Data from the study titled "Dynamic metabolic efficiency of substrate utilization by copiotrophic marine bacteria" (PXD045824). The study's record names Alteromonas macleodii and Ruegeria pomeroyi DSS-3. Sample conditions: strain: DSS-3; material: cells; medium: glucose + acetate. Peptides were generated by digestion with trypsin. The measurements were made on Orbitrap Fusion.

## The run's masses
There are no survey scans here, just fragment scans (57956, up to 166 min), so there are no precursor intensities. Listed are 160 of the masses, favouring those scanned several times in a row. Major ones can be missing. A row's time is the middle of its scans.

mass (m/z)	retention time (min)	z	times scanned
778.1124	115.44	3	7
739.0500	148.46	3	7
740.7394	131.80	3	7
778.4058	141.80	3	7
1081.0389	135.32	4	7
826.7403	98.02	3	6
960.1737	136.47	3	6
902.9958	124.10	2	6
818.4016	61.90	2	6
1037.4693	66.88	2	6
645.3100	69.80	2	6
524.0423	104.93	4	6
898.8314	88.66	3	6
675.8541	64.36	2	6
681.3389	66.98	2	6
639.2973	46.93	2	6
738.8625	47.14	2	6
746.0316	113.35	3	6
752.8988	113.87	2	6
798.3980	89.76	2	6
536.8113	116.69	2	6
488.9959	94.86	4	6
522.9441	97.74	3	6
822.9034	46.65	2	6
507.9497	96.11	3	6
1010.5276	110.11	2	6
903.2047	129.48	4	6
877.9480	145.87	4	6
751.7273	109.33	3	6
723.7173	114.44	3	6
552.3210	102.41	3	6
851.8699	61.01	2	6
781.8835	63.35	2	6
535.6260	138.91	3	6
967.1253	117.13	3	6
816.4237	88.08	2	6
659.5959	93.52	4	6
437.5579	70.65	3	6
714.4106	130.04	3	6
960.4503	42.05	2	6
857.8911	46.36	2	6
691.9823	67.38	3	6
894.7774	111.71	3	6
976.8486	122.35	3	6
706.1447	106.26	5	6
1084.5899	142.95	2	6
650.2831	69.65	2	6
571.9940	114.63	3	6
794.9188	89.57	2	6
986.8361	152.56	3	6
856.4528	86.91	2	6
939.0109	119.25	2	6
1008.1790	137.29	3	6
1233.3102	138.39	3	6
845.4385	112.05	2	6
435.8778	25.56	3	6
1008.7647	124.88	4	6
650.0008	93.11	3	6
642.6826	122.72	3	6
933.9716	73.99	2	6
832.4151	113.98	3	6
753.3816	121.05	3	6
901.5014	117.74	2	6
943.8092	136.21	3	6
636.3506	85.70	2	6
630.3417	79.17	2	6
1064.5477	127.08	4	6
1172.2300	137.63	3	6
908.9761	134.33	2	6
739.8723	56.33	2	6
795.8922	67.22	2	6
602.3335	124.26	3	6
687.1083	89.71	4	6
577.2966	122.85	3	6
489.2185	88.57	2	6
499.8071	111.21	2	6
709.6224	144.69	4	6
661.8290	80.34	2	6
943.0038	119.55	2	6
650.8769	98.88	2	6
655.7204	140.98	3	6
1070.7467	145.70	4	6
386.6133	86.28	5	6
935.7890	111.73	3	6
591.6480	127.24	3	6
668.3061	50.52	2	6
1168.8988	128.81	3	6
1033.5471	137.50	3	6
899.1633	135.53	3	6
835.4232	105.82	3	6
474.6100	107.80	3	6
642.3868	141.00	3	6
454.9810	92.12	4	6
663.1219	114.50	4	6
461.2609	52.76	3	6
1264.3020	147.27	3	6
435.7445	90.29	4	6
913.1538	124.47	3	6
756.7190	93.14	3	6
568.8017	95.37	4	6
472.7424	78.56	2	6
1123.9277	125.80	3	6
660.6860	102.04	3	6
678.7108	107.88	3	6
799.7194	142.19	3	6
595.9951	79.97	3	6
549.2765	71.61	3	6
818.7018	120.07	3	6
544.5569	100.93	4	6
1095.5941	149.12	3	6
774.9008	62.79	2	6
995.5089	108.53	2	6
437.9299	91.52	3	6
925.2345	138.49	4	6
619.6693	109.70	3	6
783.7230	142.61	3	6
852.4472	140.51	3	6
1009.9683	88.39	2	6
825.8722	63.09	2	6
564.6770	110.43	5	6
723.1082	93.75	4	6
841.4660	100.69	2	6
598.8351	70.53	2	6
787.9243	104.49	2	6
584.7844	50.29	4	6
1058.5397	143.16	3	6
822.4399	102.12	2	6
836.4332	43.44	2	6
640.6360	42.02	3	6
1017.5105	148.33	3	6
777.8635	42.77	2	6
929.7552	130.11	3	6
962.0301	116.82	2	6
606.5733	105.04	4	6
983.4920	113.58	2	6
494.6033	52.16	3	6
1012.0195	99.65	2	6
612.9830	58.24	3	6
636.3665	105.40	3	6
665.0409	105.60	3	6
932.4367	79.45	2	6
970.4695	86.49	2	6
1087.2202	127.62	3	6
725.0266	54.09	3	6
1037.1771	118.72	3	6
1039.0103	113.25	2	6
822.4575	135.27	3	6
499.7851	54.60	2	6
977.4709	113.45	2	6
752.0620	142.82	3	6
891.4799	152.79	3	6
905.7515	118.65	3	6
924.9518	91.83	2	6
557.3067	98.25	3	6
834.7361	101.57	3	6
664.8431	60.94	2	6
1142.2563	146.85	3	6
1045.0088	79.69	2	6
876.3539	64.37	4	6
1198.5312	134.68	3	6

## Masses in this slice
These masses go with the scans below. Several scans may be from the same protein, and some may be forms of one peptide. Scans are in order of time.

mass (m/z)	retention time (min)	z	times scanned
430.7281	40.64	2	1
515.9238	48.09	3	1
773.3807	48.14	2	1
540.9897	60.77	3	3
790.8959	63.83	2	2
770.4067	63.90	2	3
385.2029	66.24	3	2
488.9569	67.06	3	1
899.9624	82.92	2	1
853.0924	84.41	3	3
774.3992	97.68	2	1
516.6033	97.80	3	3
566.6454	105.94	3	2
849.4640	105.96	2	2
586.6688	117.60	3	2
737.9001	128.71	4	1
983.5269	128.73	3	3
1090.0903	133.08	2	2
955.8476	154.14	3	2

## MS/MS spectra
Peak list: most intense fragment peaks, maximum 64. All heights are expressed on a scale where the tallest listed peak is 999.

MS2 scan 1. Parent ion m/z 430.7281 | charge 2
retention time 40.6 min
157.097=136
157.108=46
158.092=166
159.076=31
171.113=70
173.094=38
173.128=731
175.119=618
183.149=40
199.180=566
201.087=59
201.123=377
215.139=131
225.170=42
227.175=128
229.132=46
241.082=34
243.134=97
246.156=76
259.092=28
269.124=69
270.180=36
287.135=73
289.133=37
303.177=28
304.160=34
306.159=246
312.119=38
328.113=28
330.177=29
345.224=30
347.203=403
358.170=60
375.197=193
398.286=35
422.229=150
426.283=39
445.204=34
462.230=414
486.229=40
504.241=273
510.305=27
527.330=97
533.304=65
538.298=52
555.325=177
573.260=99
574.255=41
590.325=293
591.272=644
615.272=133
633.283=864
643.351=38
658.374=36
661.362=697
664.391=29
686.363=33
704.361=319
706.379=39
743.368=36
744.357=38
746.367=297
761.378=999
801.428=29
Candidates, best first:
1. VGLEDTAR 99%
Fragment annotation:
157.097	b2
157.108	y1-18
158.092	y1-17
175.119	y1
229.132	y2-17
246.156	y2
270.180	b3
287.135	y5-18(2+)
330.177	y3-17
347.203	y3
445.204	y4-17
462.230	y4
573.260	y5-18
591.272	y5
704.361	y6
743.368	y7-18
744.357	y7-17
761.378	y7

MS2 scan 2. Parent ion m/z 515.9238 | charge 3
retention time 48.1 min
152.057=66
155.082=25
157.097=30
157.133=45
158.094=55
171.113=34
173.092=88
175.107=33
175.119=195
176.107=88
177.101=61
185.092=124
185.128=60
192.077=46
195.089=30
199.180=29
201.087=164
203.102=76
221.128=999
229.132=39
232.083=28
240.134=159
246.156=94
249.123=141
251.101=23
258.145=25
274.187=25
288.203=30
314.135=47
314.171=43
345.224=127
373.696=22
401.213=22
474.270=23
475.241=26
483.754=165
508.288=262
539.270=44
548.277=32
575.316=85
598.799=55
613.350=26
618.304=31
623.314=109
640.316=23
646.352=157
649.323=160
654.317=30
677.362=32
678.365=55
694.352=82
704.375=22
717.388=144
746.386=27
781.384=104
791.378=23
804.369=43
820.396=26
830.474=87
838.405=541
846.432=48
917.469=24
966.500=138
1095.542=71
Candidates, best first:
1. TFTTEKGSADYVAR 99%
Fragment annotation:
158.094	y1-17
171.113	internal VA
175.107	internal TT-28
175.119	y1
185.092	internal TT-18
203.102	internal TT
221.128	a2
229.132	y2-17
240.134	internal EK-18
246.156	y2
249.123	b2
258.145	internal EK
345.224	y3
475.241	y9-17(2+)
483.754	y9(2+)
508.288	y4
539.270	y10-18(2+)
548.277	y10(2+)
598.799	y11(2+)
623.314	y5
640.316	y12-18(2+)
649.323	y12(2+)
694.352	y6
781.384	y7
820.396	y8-18
838.405	y8
966.500	y9
1095.542	y10
Likely also present: AELAATEVAR, charge 2, m/z 515.78; its peaks: b2 201.087, b3 314.171, y4 474.270, y5 575.316, y6 646.352, y7 717.388, y8 830.474

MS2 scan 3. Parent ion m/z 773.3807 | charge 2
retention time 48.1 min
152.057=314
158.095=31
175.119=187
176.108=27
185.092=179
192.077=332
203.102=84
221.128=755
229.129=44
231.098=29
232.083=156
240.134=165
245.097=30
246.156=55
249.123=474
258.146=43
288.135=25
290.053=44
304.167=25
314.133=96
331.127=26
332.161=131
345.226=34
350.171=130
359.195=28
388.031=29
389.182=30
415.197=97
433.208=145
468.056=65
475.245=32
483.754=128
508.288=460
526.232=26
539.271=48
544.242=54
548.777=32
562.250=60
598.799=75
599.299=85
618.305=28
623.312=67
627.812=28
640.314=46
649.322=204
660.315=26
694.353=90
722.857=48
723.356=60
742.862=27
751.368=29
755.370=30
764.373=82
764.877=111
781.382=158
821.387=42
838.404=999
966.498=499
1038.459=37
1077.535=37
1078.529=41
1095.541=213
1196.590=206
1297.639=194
Same neutral mass as scan 2, at another charge and at about the same time. The peaks in common include scan 2's y6, y7, y8, y9, y9(2+), y10, y11(2+) and y12(2+).
Candidates, best first:
1. TFTTEKGSADYVAR 99%
Fragment annotation:
158.095	y1-17
175.119	y1
185.092	internal TT-18
203.102	internal TT
221.128	a2
229.129	y2-17
231.098	internal TE
240.134	internal EK-18
246.156	y2
249.123	b2
258.146	internal EK
331.127	internal GSAD
332.161	b3-18
345.226	y3
350.171	b3
359.195	internal TEK
433.208	b4-18
475.245	y9-17(2+)
483.754	y9(2+)
508.288	y4
539.271	y10-18(2+)
562.250	b5-18
598.799	y11(2+)
599.299	y11(2+)+i
623.312	y5
640.314	y12-18(2+)
649.322	y12(2+)
694.353	y6
722.857	y13(2+)
723.356	y13(2+)+i
764.373	parent-18(2+)
764.877	parent-18(2+)+i
781.382	y7
838.404	y8
966.498	y9
1077.535	y10-18
1078.529	y10-18+i
1095.541	y10
1196.590	y11
1297.639	y12

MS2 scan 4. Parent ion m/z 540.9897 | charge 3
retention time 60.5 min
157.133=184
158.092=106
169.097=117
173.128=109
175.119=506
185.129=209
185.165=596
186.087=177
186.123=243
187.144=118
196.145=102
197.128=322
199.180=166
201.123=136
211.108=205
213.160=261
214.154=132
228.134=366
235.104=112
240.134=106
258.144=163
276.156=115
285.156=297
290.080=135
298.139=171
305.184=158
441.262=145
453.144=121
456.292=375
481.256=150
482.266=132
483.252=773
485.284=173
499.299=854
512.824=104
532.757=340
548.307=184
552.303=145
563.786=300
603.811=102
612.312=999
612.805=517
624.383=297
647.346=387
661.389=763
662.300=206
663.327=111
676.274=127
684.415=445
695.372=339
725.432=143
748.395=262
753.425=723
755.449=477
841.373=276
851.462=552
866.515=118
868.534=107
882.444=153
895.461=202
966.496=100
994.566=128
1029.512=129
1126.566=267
Candidates, best first:
1. RLSVPAELAGKPVQR 99%
Fragment annotation:
158.092	y1-17
175.119	y1
298.139	internal PAE
456.292	b4
499.299	y4
624.383	b6
684.415	y6
725.432	a7
753.425	b7
755.449	y7
866.515	b8
868.534	y8
994.566	b10

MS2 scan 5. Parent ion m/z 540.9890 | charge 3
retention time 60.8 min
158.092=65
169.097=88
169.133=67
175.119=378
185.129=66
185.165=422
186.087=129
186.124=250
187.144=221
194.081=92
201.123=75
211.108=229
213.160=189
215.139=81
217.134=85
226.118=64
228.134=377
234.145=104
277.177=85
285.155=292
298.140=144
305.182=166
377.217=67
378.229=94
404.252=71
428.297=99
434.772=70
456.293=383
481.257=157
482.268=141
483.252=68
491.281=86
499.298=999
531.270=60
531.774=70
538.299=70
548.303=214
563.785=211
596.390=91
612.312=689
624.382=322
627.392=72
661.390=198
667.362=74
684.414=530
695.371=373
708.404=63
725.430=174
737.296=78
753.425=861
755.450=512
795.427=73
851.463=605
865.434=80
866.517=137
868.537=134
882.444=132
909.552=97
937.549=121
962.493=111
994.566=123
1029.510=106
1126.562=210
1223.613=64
The same precursor as scan 4 and at about the same time. Shared peaks include that scan's b7, b8, b10, y1, y4, y6, y7 and y8.
Candidates, best first:
1. RLSVPAELAGKPVQR 99%
Fragment annotation:
158.092	y1-17
169.097	internal PA
175.119	y1
185.129	internal LA
186.124	internal GK
201.123	internal LS
228.134	internal VQ
277.177	b5(2+)
298.140	internal PAE
377.217	b7(2+)
378.229	y7(2+)
428.297	a4
434.772	y8(2+)
456.293	b4
482.268	y4-17
499.298	y4
596.390	a6
624.382	b6
627.392	y5
684.414	y6
725.430	a7
753.425	b7
755.450	y7
866.517	b8
868.537	y8
909.552	a9
937.549	b9
994.566	b10

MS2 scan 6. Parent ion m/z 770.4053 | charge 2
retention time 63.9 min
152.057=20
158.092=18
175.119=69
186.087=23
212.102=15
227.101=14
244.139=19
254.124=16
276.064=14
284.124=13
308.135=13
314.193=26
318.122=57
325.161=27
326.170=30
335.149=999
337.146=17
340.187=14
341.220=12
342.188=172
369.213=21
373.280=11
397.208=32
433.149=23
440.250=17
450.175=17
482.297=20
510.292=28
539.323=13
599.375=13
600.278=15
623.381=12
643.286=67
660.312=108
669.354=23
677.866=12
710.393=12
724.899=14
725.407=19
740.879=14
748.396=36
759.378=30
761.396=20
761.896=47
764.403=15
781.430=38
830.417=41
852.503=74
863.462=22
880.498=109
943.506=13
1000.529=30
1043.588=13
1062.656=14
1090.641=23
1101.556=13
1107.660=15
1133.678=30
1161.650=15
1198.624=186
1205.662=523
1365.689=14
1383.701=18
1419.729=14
Candidates, best first:
1. ANRPTGLAVPLDC[Carbamidomethyl]R 99%
Fragment annotation:
158.092	a2
175.119	y1
186.087	b2
276.064	internal DC[Carbamidomethyl]
314.193	a3
318.122	y2-17
325.161	b3-17
326.170	internal PLD
335.149	y2
341.220	internal GLAV
342.188	b3
369.213	internal PTGL
433.149	y3-17
440.250	internal PTGLA
450.175	y3
643.286	y5-17
660.312	y5
669.354	y12-17(2+)
677.866	y12(2+)
710.393	b7
759.378	y6
761.396	parent-18(2+)
761.896	parent-17(2+)
764.403	b8-17
781.430	b8
830.417	y7
852.503	a9
880.498	b9
943.506	y8
1000.529	y9
1090.641	b11
1198.624	y11
1205.662	b12
1365.689	b13

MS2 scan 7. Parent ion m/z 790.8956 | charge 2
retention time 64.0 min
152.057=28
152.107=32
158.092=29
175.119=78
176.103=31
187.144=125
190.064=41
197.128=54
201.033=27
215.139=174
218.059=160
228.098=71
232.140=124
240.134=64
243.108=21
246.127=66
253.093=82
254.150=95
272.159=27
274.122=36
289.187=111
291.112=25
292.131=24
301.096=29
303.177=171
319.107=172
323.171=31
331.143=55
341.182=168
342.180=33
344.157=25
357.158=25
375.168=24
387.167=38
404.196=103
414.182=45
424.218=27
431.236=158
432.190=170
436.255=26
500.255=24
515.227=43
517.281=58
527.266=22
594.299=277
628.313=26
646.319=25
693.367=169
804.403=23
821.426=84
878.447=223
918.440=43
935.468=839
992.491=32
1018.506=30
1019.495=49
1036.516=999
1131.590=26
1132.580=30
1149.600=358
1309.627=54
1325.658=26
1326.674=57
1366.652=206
Candidates, best first:
1. LTGC[Carbamidomethyl]LTGGQVYQAGR 99%
Fragment annotation:
158.092	y1-17
175.119	y1
187.144	a2
190.064	internal GC[Carbamidomethyl]-28
197.128	b2-18
215.139	b2
218.059	internal GC[Carbamidomethyl]
232.140	y2
243.108	internal GGQ
246.127	internal C[Carbamidomethyl]L-28
254.150	b3-18
272.159	b3
274.122	internal C[Carbamidomethyl]L
292.131	internal YQ
301.096	internal TGC[Carbamidomethyl]-18
303.177	y3
319.107	internal TGC[Carbamidomethyl]
331.143	internal GC[Carbamidomethyl]L
344.157	internal TGGQ
357.158	internal C[Carbamidomethyl]LT-18
375.168	internal C[Carbamidomethyl]LT
404.196	a4
414.182	b4-18
431.236	y4
432.190	b4
527.266	b5-18
594.299	y5
628.313	b6-18
646.319	b6
693.367	y6
804.403	y7-17
821.426	y7
878.447	y8
918.440	y9-17
935.468	y9
1018.506	y10-18
1019.495	y10-17
1036.516	y10
1131.590	y11-18
1132.580	y11-17
1149.600	y11
1309.627	y12
1366.652	y13

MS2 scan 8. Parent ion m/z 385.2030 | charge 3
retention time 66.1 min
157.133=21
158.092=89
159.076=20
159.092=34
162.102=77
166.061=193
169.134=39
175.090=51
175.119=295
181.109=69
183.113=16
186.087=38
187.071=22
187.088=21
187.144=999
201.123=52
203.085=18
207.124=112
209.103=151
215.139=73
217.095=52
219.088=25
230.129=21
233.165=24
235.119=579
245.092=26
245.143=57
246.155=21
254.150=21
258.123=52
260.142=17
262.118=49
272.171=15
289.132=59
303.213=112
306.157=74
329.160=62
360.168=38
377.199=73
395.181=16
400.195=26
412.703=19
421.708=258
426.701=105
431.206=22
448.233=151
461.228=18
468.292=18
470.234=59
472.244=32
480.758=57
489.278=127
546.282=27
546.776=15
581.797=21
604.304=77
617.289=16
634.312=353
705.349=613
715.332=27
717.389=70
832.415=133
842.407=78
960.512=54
Candidates, best first:
1. TLPHAWAAMR 99%
Fragment annotation:
158.092	y1-17
159.092	W immonium
175.090	internal AM-28
175.119	y1
181.109	internal HA-28
187.144	a2
203.085	internal AM
207.124	internal PH-28
209.103	internal HA
215.139	b2
230.129	internal AW-28
235.119	internal PH
258.123	internal AW
289.132	y2-17
306.157	y2
329.160	internal AWA
360.168	y3-17
377.199	y3
395.181	internal HAW
400.195	internal AWAA
421.708	y7(2+)
431.206	y4-17
448.233	y4
470.234	y8(2+)
617.289	y5-17
634.312	y5
705.349	y6
842.407	y7
Likely also present: IFNAMKDLDGEKR, charge 4, m/z 384.95; its peaks: y2 303.213, y4 489.278, y5 604.304, y6 717.389, y7 832.415, y8 960.512

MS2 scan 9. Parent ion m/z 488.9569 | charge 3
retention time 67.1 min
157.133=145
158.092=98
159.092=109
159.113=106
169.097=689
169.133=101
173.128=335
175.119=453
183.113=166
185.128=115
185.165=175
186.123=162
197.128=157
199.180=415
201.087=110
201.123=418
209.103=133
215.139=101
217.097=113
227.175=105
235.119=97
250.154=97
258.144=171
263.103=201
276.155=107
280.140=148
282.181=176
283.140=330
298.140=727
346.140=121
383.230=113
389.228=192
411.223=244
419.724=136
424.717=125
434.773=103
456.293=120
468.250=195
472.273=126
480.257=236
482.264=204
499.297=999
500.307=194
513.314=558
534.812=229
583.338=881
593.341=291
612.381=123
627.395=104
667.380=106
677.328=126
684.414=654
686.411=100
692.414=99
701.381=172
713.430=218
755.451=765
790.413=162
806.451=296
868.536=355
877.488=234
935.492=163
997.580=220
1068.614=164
Compared with scan 5, the neutral mass is about 156.10 Da lighter. The peaks in common include scan 5's y1, y4, y5, y6, y7, y8 and y8(2+).
Candidates, best first:
1. LSVPAELAGKPVQR 99%
Fragment annotation:
157.133	internal LA-28
158.092	y1-17
169.133	internal VP-28
173.128	a2
175.119	y1
183.113	b2-18
185.128	internal LA
186.123	internal GK
197.128	internal VP
201.087	internal AE
201.123	b2
250.154	y4(2+)
282.181	b3-18
298.140	internal PAE
389.228	y11(3+)
411.223	internal PAEL
434.773	y8(2+)
482.264	internal PAELA
499.297	y4
534.812	y10(2+)
583.338	y11(2+)
627.395	y5
684.414	y6
755.451	y7
868.536	y8
997.580	y9
1068.614	y10
Likely also present: PANVLFSAR, charge 2, m/z 487.77; its peaks: b2 169.097, b3 283.140, y4 480.257, y5 593.341, y7 806.451, y8 877.488

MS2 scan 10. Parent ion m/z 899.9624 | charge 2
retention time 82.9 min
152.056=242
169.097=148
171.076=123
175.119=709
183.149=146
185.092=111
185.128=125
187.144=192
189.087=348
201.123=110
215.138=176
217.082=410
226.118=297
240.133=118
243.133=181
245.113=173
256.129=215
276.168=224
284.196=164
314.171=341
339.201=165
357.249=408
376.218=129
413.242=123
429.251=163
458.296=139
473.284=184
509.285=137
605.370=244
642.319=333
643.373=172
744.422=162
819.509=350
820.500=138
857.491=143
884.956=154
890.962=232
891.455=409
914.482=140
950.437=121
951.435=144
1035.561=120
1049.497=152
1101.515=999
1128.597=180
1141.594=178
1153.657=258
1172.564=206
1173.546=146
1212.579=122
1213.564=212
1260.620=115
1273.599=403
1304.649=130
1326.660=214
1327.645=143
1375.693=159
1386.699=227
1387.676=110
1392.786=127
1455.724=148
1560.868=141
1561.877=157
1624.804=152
Candidates, best first:
1. SPAASGGIWDRVEAVQR 90%
Fragment annotation:
175.119	y1
185.092	b2
256.129	b3
473.284	y4
857.491	y7
890.962	parent-18(2+)
891.455	parent-17(2+)
1455.724	y13-17
1624.804	b16

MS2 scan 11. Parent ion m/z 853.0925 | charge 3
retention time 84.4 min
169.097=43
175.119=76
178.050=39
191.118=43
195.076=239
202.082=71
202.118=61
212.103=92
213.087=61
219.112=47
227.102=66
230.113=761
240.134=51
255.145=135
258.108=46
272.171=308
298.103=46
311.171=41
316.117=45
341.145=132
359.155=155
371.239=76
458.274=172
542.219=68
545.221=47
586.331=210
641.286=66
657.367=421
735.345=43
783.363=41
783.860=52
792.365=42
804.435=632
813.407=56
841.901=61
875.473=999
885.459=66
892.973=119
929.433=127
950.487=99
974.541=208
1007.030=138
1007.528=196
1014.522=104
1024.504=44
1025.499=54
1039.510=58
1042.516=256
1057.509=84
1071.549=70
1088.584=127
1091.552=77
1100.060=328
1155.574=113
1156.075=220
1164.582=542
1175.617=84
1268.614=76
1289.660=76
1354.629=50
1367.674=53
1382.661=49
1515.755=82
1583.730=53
Candidates, best first:
1. TQEGEIDRLPENSNVAFAQSVPR 99%
Fragment annotation:
175.119	y1
191.118	internal AF-28
202.082	internal NS
202.118	a2
212.103	b2-18
213.087	b2-17
219.112	internal AF
227.102	internal PE
230.113	b2
255.145	y2-17
258.108	internal QE
272.171	y2
341.145	b3-18
359.155	b3
371.239	y3
458.274	y4
542.219	internal PENSN
545.221	b5
586.331	y5
641.286	internal PENSNV
657.367	y6
735.345	b13(2+)
783.363	b14-18(2+)
783.860	b14-17(2+)
792.365	b14(2+)
804.435	y7
841.901	b15(2+)
875.473	y8
892.973	y16(2+)
929.433	b8
950.487	y17(2+)
974.541	y9
1007.030	y18(2+)
1007.528	y18(2+)+i
1014.522	a9
1024.504	b9-18
1025.499	b9-18+i
1042.516	b9
1071.549	y19(2+)
1088.584	y10
1091.552	y20-17(2+)
1100.060	y20(2+)
1155.574	y21-18(2+)
1156.075	y21-17(2+)
1164.582	y21(2+)
1175.617	y11
1268.614	b11
1289.660	y12
1382.661	b12
1515.755	y14
1583.730	b14

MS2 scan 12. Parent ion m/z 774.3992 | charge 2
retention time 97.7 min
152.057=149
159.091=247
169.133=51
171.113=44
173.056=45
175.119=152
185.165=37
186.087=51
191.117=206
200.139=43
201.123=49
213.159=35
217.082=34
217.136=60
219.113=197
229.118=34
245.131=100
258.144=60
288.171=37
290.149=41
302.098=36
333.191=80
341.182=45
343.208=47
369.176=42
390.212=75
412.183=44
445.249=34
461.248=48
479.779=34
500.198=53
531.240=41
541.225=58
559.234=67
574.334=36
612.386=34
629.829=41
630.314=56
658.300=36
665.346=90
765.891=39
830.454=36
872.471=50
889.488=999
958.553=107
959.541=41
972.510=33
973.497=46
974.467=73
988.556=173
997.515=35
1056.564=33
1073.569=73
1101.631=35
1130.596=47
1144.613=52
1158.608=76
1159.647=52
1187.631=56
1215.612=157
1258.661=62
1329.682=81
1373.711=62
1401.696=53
Candidates, best first:
1. AFANADLRDLAGWK 99%
Fragment annotation:
159.091	W immonium
191.117	a2
219.113	b2
290.149	b3
333.191	y2
390.212	y3
461.248	y4
479.779	y8(2+)
574.334	y5
629.829	y11(2+)
665.346	y12(2+)
765.891	parent-17(2+)
958.553	y8
974.467	b9
1056.564	y9-17
1073.569	y9
1130.596	a11
1144.613	y10
1158.608	b11
1215.612	b12
1258.661	y11
1329.682	y12
1401.696	b13
Likely also present: GDESGLVPTAGQFLR, charge 2, m/z 773.90; its peaks: b2 173.056, y1 175.119, b3 302.098, b6 559.234, b7 658.300, y8 889.488, y9 988.556

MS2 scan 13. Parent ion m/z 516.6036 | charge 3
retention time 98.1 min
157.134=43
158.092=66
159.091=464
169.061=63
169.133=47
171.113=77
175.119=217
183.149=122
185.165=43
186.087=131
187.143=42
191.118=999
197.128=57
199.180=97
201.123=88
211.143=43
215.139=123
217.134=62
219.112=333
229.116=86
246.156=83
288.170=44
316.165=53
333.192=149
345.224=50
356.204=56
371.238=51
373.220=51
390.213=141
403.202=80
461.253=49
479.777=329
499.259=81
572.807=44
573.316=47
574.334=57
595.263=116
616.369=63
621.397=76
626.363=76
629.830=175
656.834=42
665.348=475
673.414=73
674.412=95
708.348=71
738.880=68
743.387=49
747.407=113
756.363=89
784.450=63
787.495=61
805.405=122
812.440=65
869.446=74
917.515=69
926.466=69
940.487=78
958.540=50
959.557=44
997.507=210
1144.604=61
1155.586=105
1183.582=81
The same neutral mass as scan 12, at another charge and at about the same time. Recurring here: that scan's y3, y4, y5, y8, y8(2+), y10, y11(2+) and y12(2+).
Candidates, best first:
1. AFANADLRDLAGWK 99%
Fragment annotation:
158.092	internal AN-28
159.091	W immonium
186.087	internal AN
191.118	a2
201.123	internal DL-28
219.112	b2
229.116	internal DL
316.165	y2-17
333.192	y2
390.213	y3
461.253	y4
479.777	y8(2+)
572.807	y10(2+)
574.334	y5
629.830	y11(2+)
656.834	y12-17(2+)
665.348	y12(2+)
738.880	y13(2+)
958.540	y8
1144.604	y10

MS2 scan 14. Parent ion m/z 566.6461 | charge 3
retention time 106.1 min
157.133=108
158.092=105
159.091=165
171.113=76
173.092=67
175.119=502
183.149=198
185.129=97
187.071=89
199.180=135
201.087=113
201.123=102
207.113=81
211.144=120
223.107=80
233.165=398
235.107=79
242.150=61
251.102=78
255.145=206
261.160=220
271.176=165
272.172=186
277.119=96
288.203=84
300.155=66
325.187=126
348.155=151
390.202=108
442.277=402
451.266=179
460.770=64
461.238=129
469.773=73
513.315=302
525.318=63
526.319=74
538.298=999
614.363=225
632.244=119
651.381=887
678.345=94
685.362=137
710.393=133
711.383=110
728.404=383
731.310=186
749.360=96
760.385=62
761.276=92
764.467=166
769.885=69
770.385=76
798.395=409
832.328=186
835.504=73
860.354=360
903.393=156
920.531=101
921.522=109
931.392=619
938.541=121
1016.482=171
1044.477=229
Candidates, best first:
1. LFEAIGEPLNTAGLPR 99%
Fragment annotation:
158.092	y1-17
175.119	y1
233.165	a2
242.150	internal AIG
255.145	y2-17
261.160	b2
272.172	y2
300.155	internal IGE
325.187	internal PLN
348.155	internal FEA
390.202	b3
442.277	y4
460.770	y9-18(2+)
461.238	b4
469.773	y9(2+)
513.315	y5
614.363	y6
710.393	y7-18
711.383	y7-17
728.404	y7
760.385	b7
920.531	y9-18
921.522	y9-17
938.541	y9
Likely also present: VGGDRMDEAIISYLR, charge 3, m/z 565.62; its peaks: y2 288.203, y3 451.266, y4 538.298, y5 651.381, b7 731.310, y6 764.467, y7 835.504, b8 860.354, b9 931.392, b10 1044.477

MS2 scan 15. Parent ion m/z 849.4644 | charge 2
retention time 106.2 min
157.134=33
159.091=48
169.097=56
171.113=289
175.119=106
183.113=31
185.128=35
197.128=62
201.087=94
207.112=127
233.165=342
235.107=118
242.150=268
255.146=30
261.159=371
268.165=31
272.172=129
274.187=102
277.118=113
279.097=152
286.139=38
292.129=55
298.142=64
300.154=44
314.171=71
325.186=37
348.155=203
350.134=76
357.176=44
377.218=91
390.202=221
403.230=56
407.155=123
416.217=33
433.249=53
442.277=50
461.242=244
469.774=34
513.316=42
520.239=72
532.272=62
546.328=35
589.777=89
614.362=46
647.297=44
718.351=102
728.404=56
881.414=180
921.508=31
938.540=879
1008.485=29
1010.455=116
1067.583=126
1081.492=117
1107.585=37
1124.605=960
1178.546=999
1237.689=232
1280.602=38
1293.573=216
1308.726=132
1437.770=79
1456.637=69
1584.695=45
The same neutral mass as scan 14, in a different charge state and at about the same time. The peaks in common include scan 14's y1, y2, y4, y5, y6, y7, y9 and y9(2+).
Candidates, best first:
1. LFEAIGEPLNTAGLPR 99%
Fragment annotation:
157.134	internal AI-28
175.119	y1
185.128	internal AI
201.087	internal EA
233.165	a2
255.146	y2-17
261.159	b2
268.165	internal GLP
272.172	y2
277.118	internal FE
300.154	internal IGE
314.171	internal EAI
325.186	internal PLN
348.155	internal FEA
390.202	b3
442.277	y4
461.242	b4
469.774	y9(2+)
513.316	y5
614.362	y6
728.404	y7
921.508	y9-17
938.540	y9
1067.583	y10
1107.585	y11-17
1124.605	y11
1237.689	y12
1308.726	y13
1437.770	y14
Likely also present: IGAYDPAEYWEEVR, charge 2, m/z 849.39; its peaks: b2 171.113, b3 242.150, y2 274.187, y3 403.230, b5 520.239, y4 532.272, y5 718.351, y6 881.414, y7 1010.455, y8 1081.492, y9 1178.546, y10 1293.573, y11 1456.637, y13 1584.695

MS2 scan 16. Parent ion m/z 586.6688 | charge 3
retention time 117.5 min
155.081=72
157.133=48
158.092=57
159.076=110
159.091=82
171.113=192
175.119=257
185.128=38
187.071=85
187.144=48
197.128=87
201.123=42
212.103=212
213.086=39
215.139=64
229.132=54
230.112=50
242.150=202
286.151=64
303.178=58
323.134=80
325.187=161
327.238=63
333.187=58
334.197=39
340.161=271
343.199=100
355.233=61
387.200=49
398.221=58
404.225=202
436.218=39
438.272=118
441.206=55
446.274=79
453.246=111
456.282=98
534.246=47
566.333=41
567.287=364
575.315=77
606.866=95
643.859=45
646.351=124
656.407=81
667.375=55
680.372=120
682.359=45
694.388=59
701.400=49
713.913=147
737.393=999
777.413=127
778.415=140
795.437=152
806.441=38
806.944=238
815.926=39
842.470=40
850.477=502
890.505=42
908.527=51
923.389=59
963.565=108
Candidates, best first:
1. IGALTPNQLLGLYTQR 99%
Fragment annotation:
157.133	internal AL-28
158.092	y1-17
171.113	b2
175.119	y1
185.128	internal AL
187.144	internal LT-28
197.128	internal LT-18
212.103	internal PN
215.139	internal LT
230.112	internal TQ
242.150	b3
286.151	y2-17
303.178	y2
327.238	a4
340.161	internal PNQ
343.199	internal GALT
355.233	b4
387.200	y3-17
404.225	y3
438.272	b5-18
441.206	internal TPNQ
453.246	internal PNQL
456.282	b5
566.333	internal PNQLL
567.287	y4
667.375	b7
680.372	y5
737.393	y6
778.415	b8-17
795.437	b8
850.477	y7
890.505	b9-18
908.527	b9
963.565	y8

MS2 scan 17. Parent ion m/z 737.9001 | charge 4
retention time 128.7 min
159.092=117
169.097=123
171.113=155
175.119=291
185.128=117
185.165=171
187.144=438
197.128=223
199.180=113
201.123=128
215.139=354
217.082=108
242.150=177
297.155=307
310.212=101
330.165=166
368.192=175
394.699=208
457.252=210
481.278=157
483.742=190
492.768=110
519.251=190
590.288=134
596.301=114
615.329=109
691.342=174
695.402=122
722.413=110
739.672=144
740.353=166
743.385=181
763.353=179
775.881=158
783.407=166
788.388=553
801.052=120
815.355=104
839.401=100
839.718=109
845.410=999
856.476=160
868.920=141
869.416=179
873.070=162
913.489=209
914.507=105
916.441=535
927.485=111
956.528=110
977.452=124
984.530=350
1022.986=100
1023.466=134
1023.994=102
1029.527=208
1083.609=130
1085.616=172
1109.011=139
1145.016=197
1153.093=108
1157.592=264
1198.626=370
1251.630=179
Candidates, best first:
1. VDRLMQLGAVDPAQALIQLAGPTASQER 90%
Fragment annotation:
169.097	internal PA
171.113	internal LG
175.119	y1
185.128	internal AL
242.150	internal QL
297.155	internal PAQ
368.192	internal PAQA
394.699	y7(2+)
457.252	b8(2+)
481.278	internal PAQAL
492.768	b9(2+)
519.251	y4
590.288	y5
615.329	b5
691.342	y6
743.385	b6
783.407	b15(2+)
788.388	y7
845.410	y8
856.476	b7
913.489	b8
916.441	y9
956.528	a9
984.530	b9
1029.527	y10
1083.609	b10
1157.592	y11
1198.626	b11

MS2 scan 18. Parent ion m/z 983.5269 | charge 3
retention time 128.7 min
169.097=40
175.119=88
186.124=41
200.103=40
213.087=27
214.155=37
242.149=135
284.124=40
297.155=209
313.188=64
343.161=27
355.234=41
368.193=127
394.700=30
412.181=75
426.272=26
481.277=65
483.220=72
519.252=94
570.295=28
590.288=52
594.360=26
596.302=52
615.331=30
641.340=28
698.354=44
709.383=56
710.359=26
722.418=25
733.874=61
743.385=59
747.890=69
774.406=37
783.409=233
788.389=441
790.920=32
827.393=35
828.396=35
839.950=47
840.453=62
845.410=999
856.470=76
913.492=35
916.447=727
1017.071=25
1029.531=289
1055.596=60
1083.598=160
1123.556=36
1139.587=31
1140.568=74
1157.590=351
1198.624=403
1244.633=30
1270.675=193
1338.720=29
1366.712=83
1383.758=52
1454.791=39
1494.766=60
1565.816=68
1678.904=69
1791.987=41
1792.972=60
The same neutral mass as scan 17, at another charge and at about the same time. Shared peaks include scan 17's y4, y5, y7, y7(2+), y8, y9, y10 and y11.
Candidates, best first:
1. VDRLMQLGAVDPAQALIQLAGPTASQER 99%
Fragment annotation:
169.097	internal PA
175.119	y1
200.103	internal AQ
213.087	internal DP
214.155	internal QL-28
242.149	internal QL
284.124	internal DPA
297.155	internal PAQ
313.188	internal QAL
343.161	internal GAVD
355.234	internal LIQ
368.193	internal PAQA
394.700	y7(2+)
412.181	internal DPAQ
426.272	internal QALI
481.277	internal PAQAL
519.252	y4
570.295	y11-18(2+)
590.288	y5
594.360	internal PAQALI
615.331	b5
743.385	b6
747.890	b14(2+)
774.406	b15-18(2+)
783.409	b15(2+)
788.389	y7
827.393	y8-18
828.396	y8-18+i
839.950	b16(2+)
840.453	b16(2+)+i
845.410	y8
856.470	b7
913.492	b8
916.447	y9
1017.071	b19(2+)
1029.531	y10
1055.596	a10
1083.598	b10
1139.587	y11-18
1140.568	y11-17
1157.590	y11
1198.624	b11
1270.675	y12
1338.720	a13
1366.712	b13
1383.758	y13
1454.791	y14
1494.766	b14
1565.816	b15
1678.904	b16
1791.987	b17

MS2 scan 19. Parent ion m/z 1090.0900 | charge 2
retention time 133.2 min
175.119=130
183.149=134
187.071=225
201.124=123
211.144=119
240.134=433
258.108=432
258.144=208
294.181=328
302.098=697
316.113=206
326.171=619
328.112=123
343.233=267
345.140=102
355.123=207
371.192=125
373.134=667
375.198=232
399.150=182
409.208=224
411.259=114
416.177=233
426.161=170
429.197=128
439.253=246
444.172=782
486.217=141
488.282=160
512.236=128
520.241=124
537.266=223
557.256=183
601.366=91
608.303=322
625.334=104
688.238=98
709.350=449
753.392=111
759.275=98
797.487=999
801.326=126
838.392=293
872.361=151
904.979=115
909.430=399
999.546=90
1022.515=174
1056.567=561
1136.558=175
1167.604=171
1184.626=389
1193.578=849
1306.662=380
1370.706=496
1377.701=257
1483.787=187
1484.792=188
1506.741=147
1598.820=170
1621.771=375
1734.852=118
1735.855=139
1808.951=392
Candidates, best first:
1. VTGLPLDLWQGSDPVLLAER 99%
Fragment annotation:
175.119	y1
201.124	b2
240.134	b3-18
258.144	b3
326.171	internal PLD
375.198	y3
439.253	internal LPLD
488.282	y4
601.366	y5
625.334	internal PLDLW
753.392	internal PLDLWQ
797.487	y7
904.979	y16(2+)
999.546	y9
1056.567	y10
1167.604	y11-17
1184.626	y11
1370.706	y12
1483.787	y13
1484.792	y13+i
1598.820	y14
1808.951	y16
Likely also present: ADDAAIDEALGNLAETAQDFK, charge 2, m/z 1089.51; its peaks: b2 187.071, y2 294.181, b3 302.098, b4 373.134, y3 409.208, b5 444.172, y4 537.266, b6 557.256, y5 608.303, y6 709.350, b8 801.326, y7 838.392, b9 872.361, y8 909.430, y9 1022.515, y10 1136.558, y11 1193.578, y12 1306.662, y13 1377.701, y14 1506.741, y15 1621.771, y16 1734.852

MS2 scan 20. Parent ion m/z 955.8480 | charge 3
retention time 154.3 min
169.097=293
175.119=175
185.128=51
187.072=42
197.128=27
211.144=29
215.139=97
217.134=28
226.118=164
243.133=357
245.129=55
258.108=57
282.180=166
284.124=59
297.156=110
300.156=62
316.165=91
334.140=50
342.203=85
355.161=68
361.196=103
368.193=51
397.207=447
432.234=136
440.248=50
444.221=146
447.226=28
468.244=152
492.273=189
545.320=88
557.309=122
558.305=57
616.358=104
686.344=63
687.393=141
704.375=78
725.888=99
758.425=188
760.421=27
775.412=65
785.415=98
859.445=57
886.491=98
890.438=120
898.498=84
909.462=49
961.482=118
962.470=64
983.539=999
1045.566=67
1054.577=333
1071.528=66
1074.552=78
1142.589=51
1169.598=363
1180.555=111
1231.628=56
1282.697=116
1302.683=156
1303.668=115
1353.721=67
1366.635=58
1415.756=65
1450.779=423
Candidates, best first:
1. LEVPFAQLFADALPALDAPQAAALAWR 99%
Fragment annotation:
169.097	internal PA
175.119	y1
185.128	internal AL
187.072	internal AD
197.128	internal VP
211.144	internal LP
215.139	a2
217.134	internal PF-28
226.118	internal PQ
243.133	b2
245.129	internal PF
258.108	internal ADA
282.180	internal ALP
284.124	internal DAP
297.156	internal APQ
300.156	internal DAL
316.165	internal PFA
334.140	internal FAD
342.203	b3
361.196	y2
368.193	internal APQA
397.207	internal DALP
432.234	y3
444.221	internal PFAQ
447.226	internal LFAD
468.244	internal PALDA
492.273	y9(2+)
545.320	y4
557.309	internal PFAQL
616.358	y5
687.393	y6
704.375	internal PFAQLF
725.888	y14(2+)
758.425	y7
785.415	b7
886.491	y8
898.498	b8
983.539	y9
1045.566	b9
1054.577	y10
1169.598	y11
1231.628	b11
1282.697	y12
1302.683	b12
1303.668	y25-17(2+)
1353.721	y13
1415.756	b13
1450.779	y14

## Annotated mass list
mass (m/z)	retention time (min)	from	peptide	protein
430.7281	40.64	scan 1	VGLEDTAR	Antifreeze glycopeptide polyprotein (Q5LSY1)
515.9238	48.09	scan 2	TFTTEKGSADYVAR	Uncharacterized protein (Q5LP84)
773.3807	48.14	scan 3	TFTTEKGSADYVAR	Uncharacterized protein (Q5LP84)
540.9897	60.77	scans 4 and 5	RLSVPAELAGKPVQR	Uncharacterized protein (Q5LP84)
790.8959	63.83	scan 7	LTGC[Carbamidomethyl]LTGGQVYQAGR	Uncharacterized protein (Q5LP84)
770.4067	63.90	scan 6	ANRPTGLAVPLDC[Carbamidomethyl]R	Uncharacterized protein (Q5LP84)
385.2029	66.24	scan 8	TLPHAWAAMR	Antifreeze glycopeptide polyprotein (Q5LSY1)
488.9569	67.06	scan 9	LSVPAELAGKPVQR	Uncharacterized protein (Q5LP84)
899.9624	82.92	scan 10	SPAASGGIWDRVEAVQR	Antifreeze glycopeptide polyprotein (Q5LSY1)
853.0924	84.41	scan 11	TQEGEIDRLPENSNVAFAQSVPR	Uncharacterized protein (Q5LP84)
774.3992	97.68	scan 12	AFANADLRDLAGWK	Antifreeze glycopeptide polyprotein (Q5LSY1)
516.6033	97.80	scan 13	AFANADLRDLAGWK	Antifreeze glycopeptide polyprotein (Q5LSY1)
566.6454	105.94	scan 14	LFEAIGEPLNTAGLPR	Antifreeze glycopeptide polyprotein (Q5LSY1)
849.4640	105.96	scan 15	LFEAIGEPLNTAGLPR	Antifreeze glycopeptide polyprotein (Q5LSY1)
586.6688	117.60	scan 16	IGALTPNQLLGLYTQR	Antifreeze glycopeptide polyprotein (Q5LSY1)
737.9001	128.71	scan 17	VDRLMQLGAVDPAQALIQLAGPTASQER	Antifreeze glycopeptide polyprotein (Q5LSY1)
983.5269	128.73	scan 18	VDRLMQLGAVDPAQALIQLAGPTASQER	Antifreeze glycopeptide polyprotein (Q5LSY1)
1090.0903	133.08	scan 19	VTGLPLDLWQGSDPVLLAER	Antifreeze glycopeptide polyprotein (Q5LSY1)
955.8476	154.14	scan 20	LEVPFAQLFADALPALDAPQAAALAWR	Antifreeze glycopeptide polyprotein (Q5LSY1)

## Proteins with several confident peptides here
- Scans 1, 8, 10, 12, 13, 14, 15, 16, 17, 18, 19 and 20: 9 peptides of Antifreeze glycopeptide polyprotein (SPO1633, Q5LSY1). These scans cover residues 66-85, 127-154, 250-279, 291-323, 339-348, 352-378 and 479-486 of its 498 residues.
- Scans 2, 3, 4, 5, 6, 7, 9 and 11: 6 peptides of Uncharacterized protein (SPO2964, Q5LP84). These scans cover residues 84-112 and 165-216 of its 216 residues.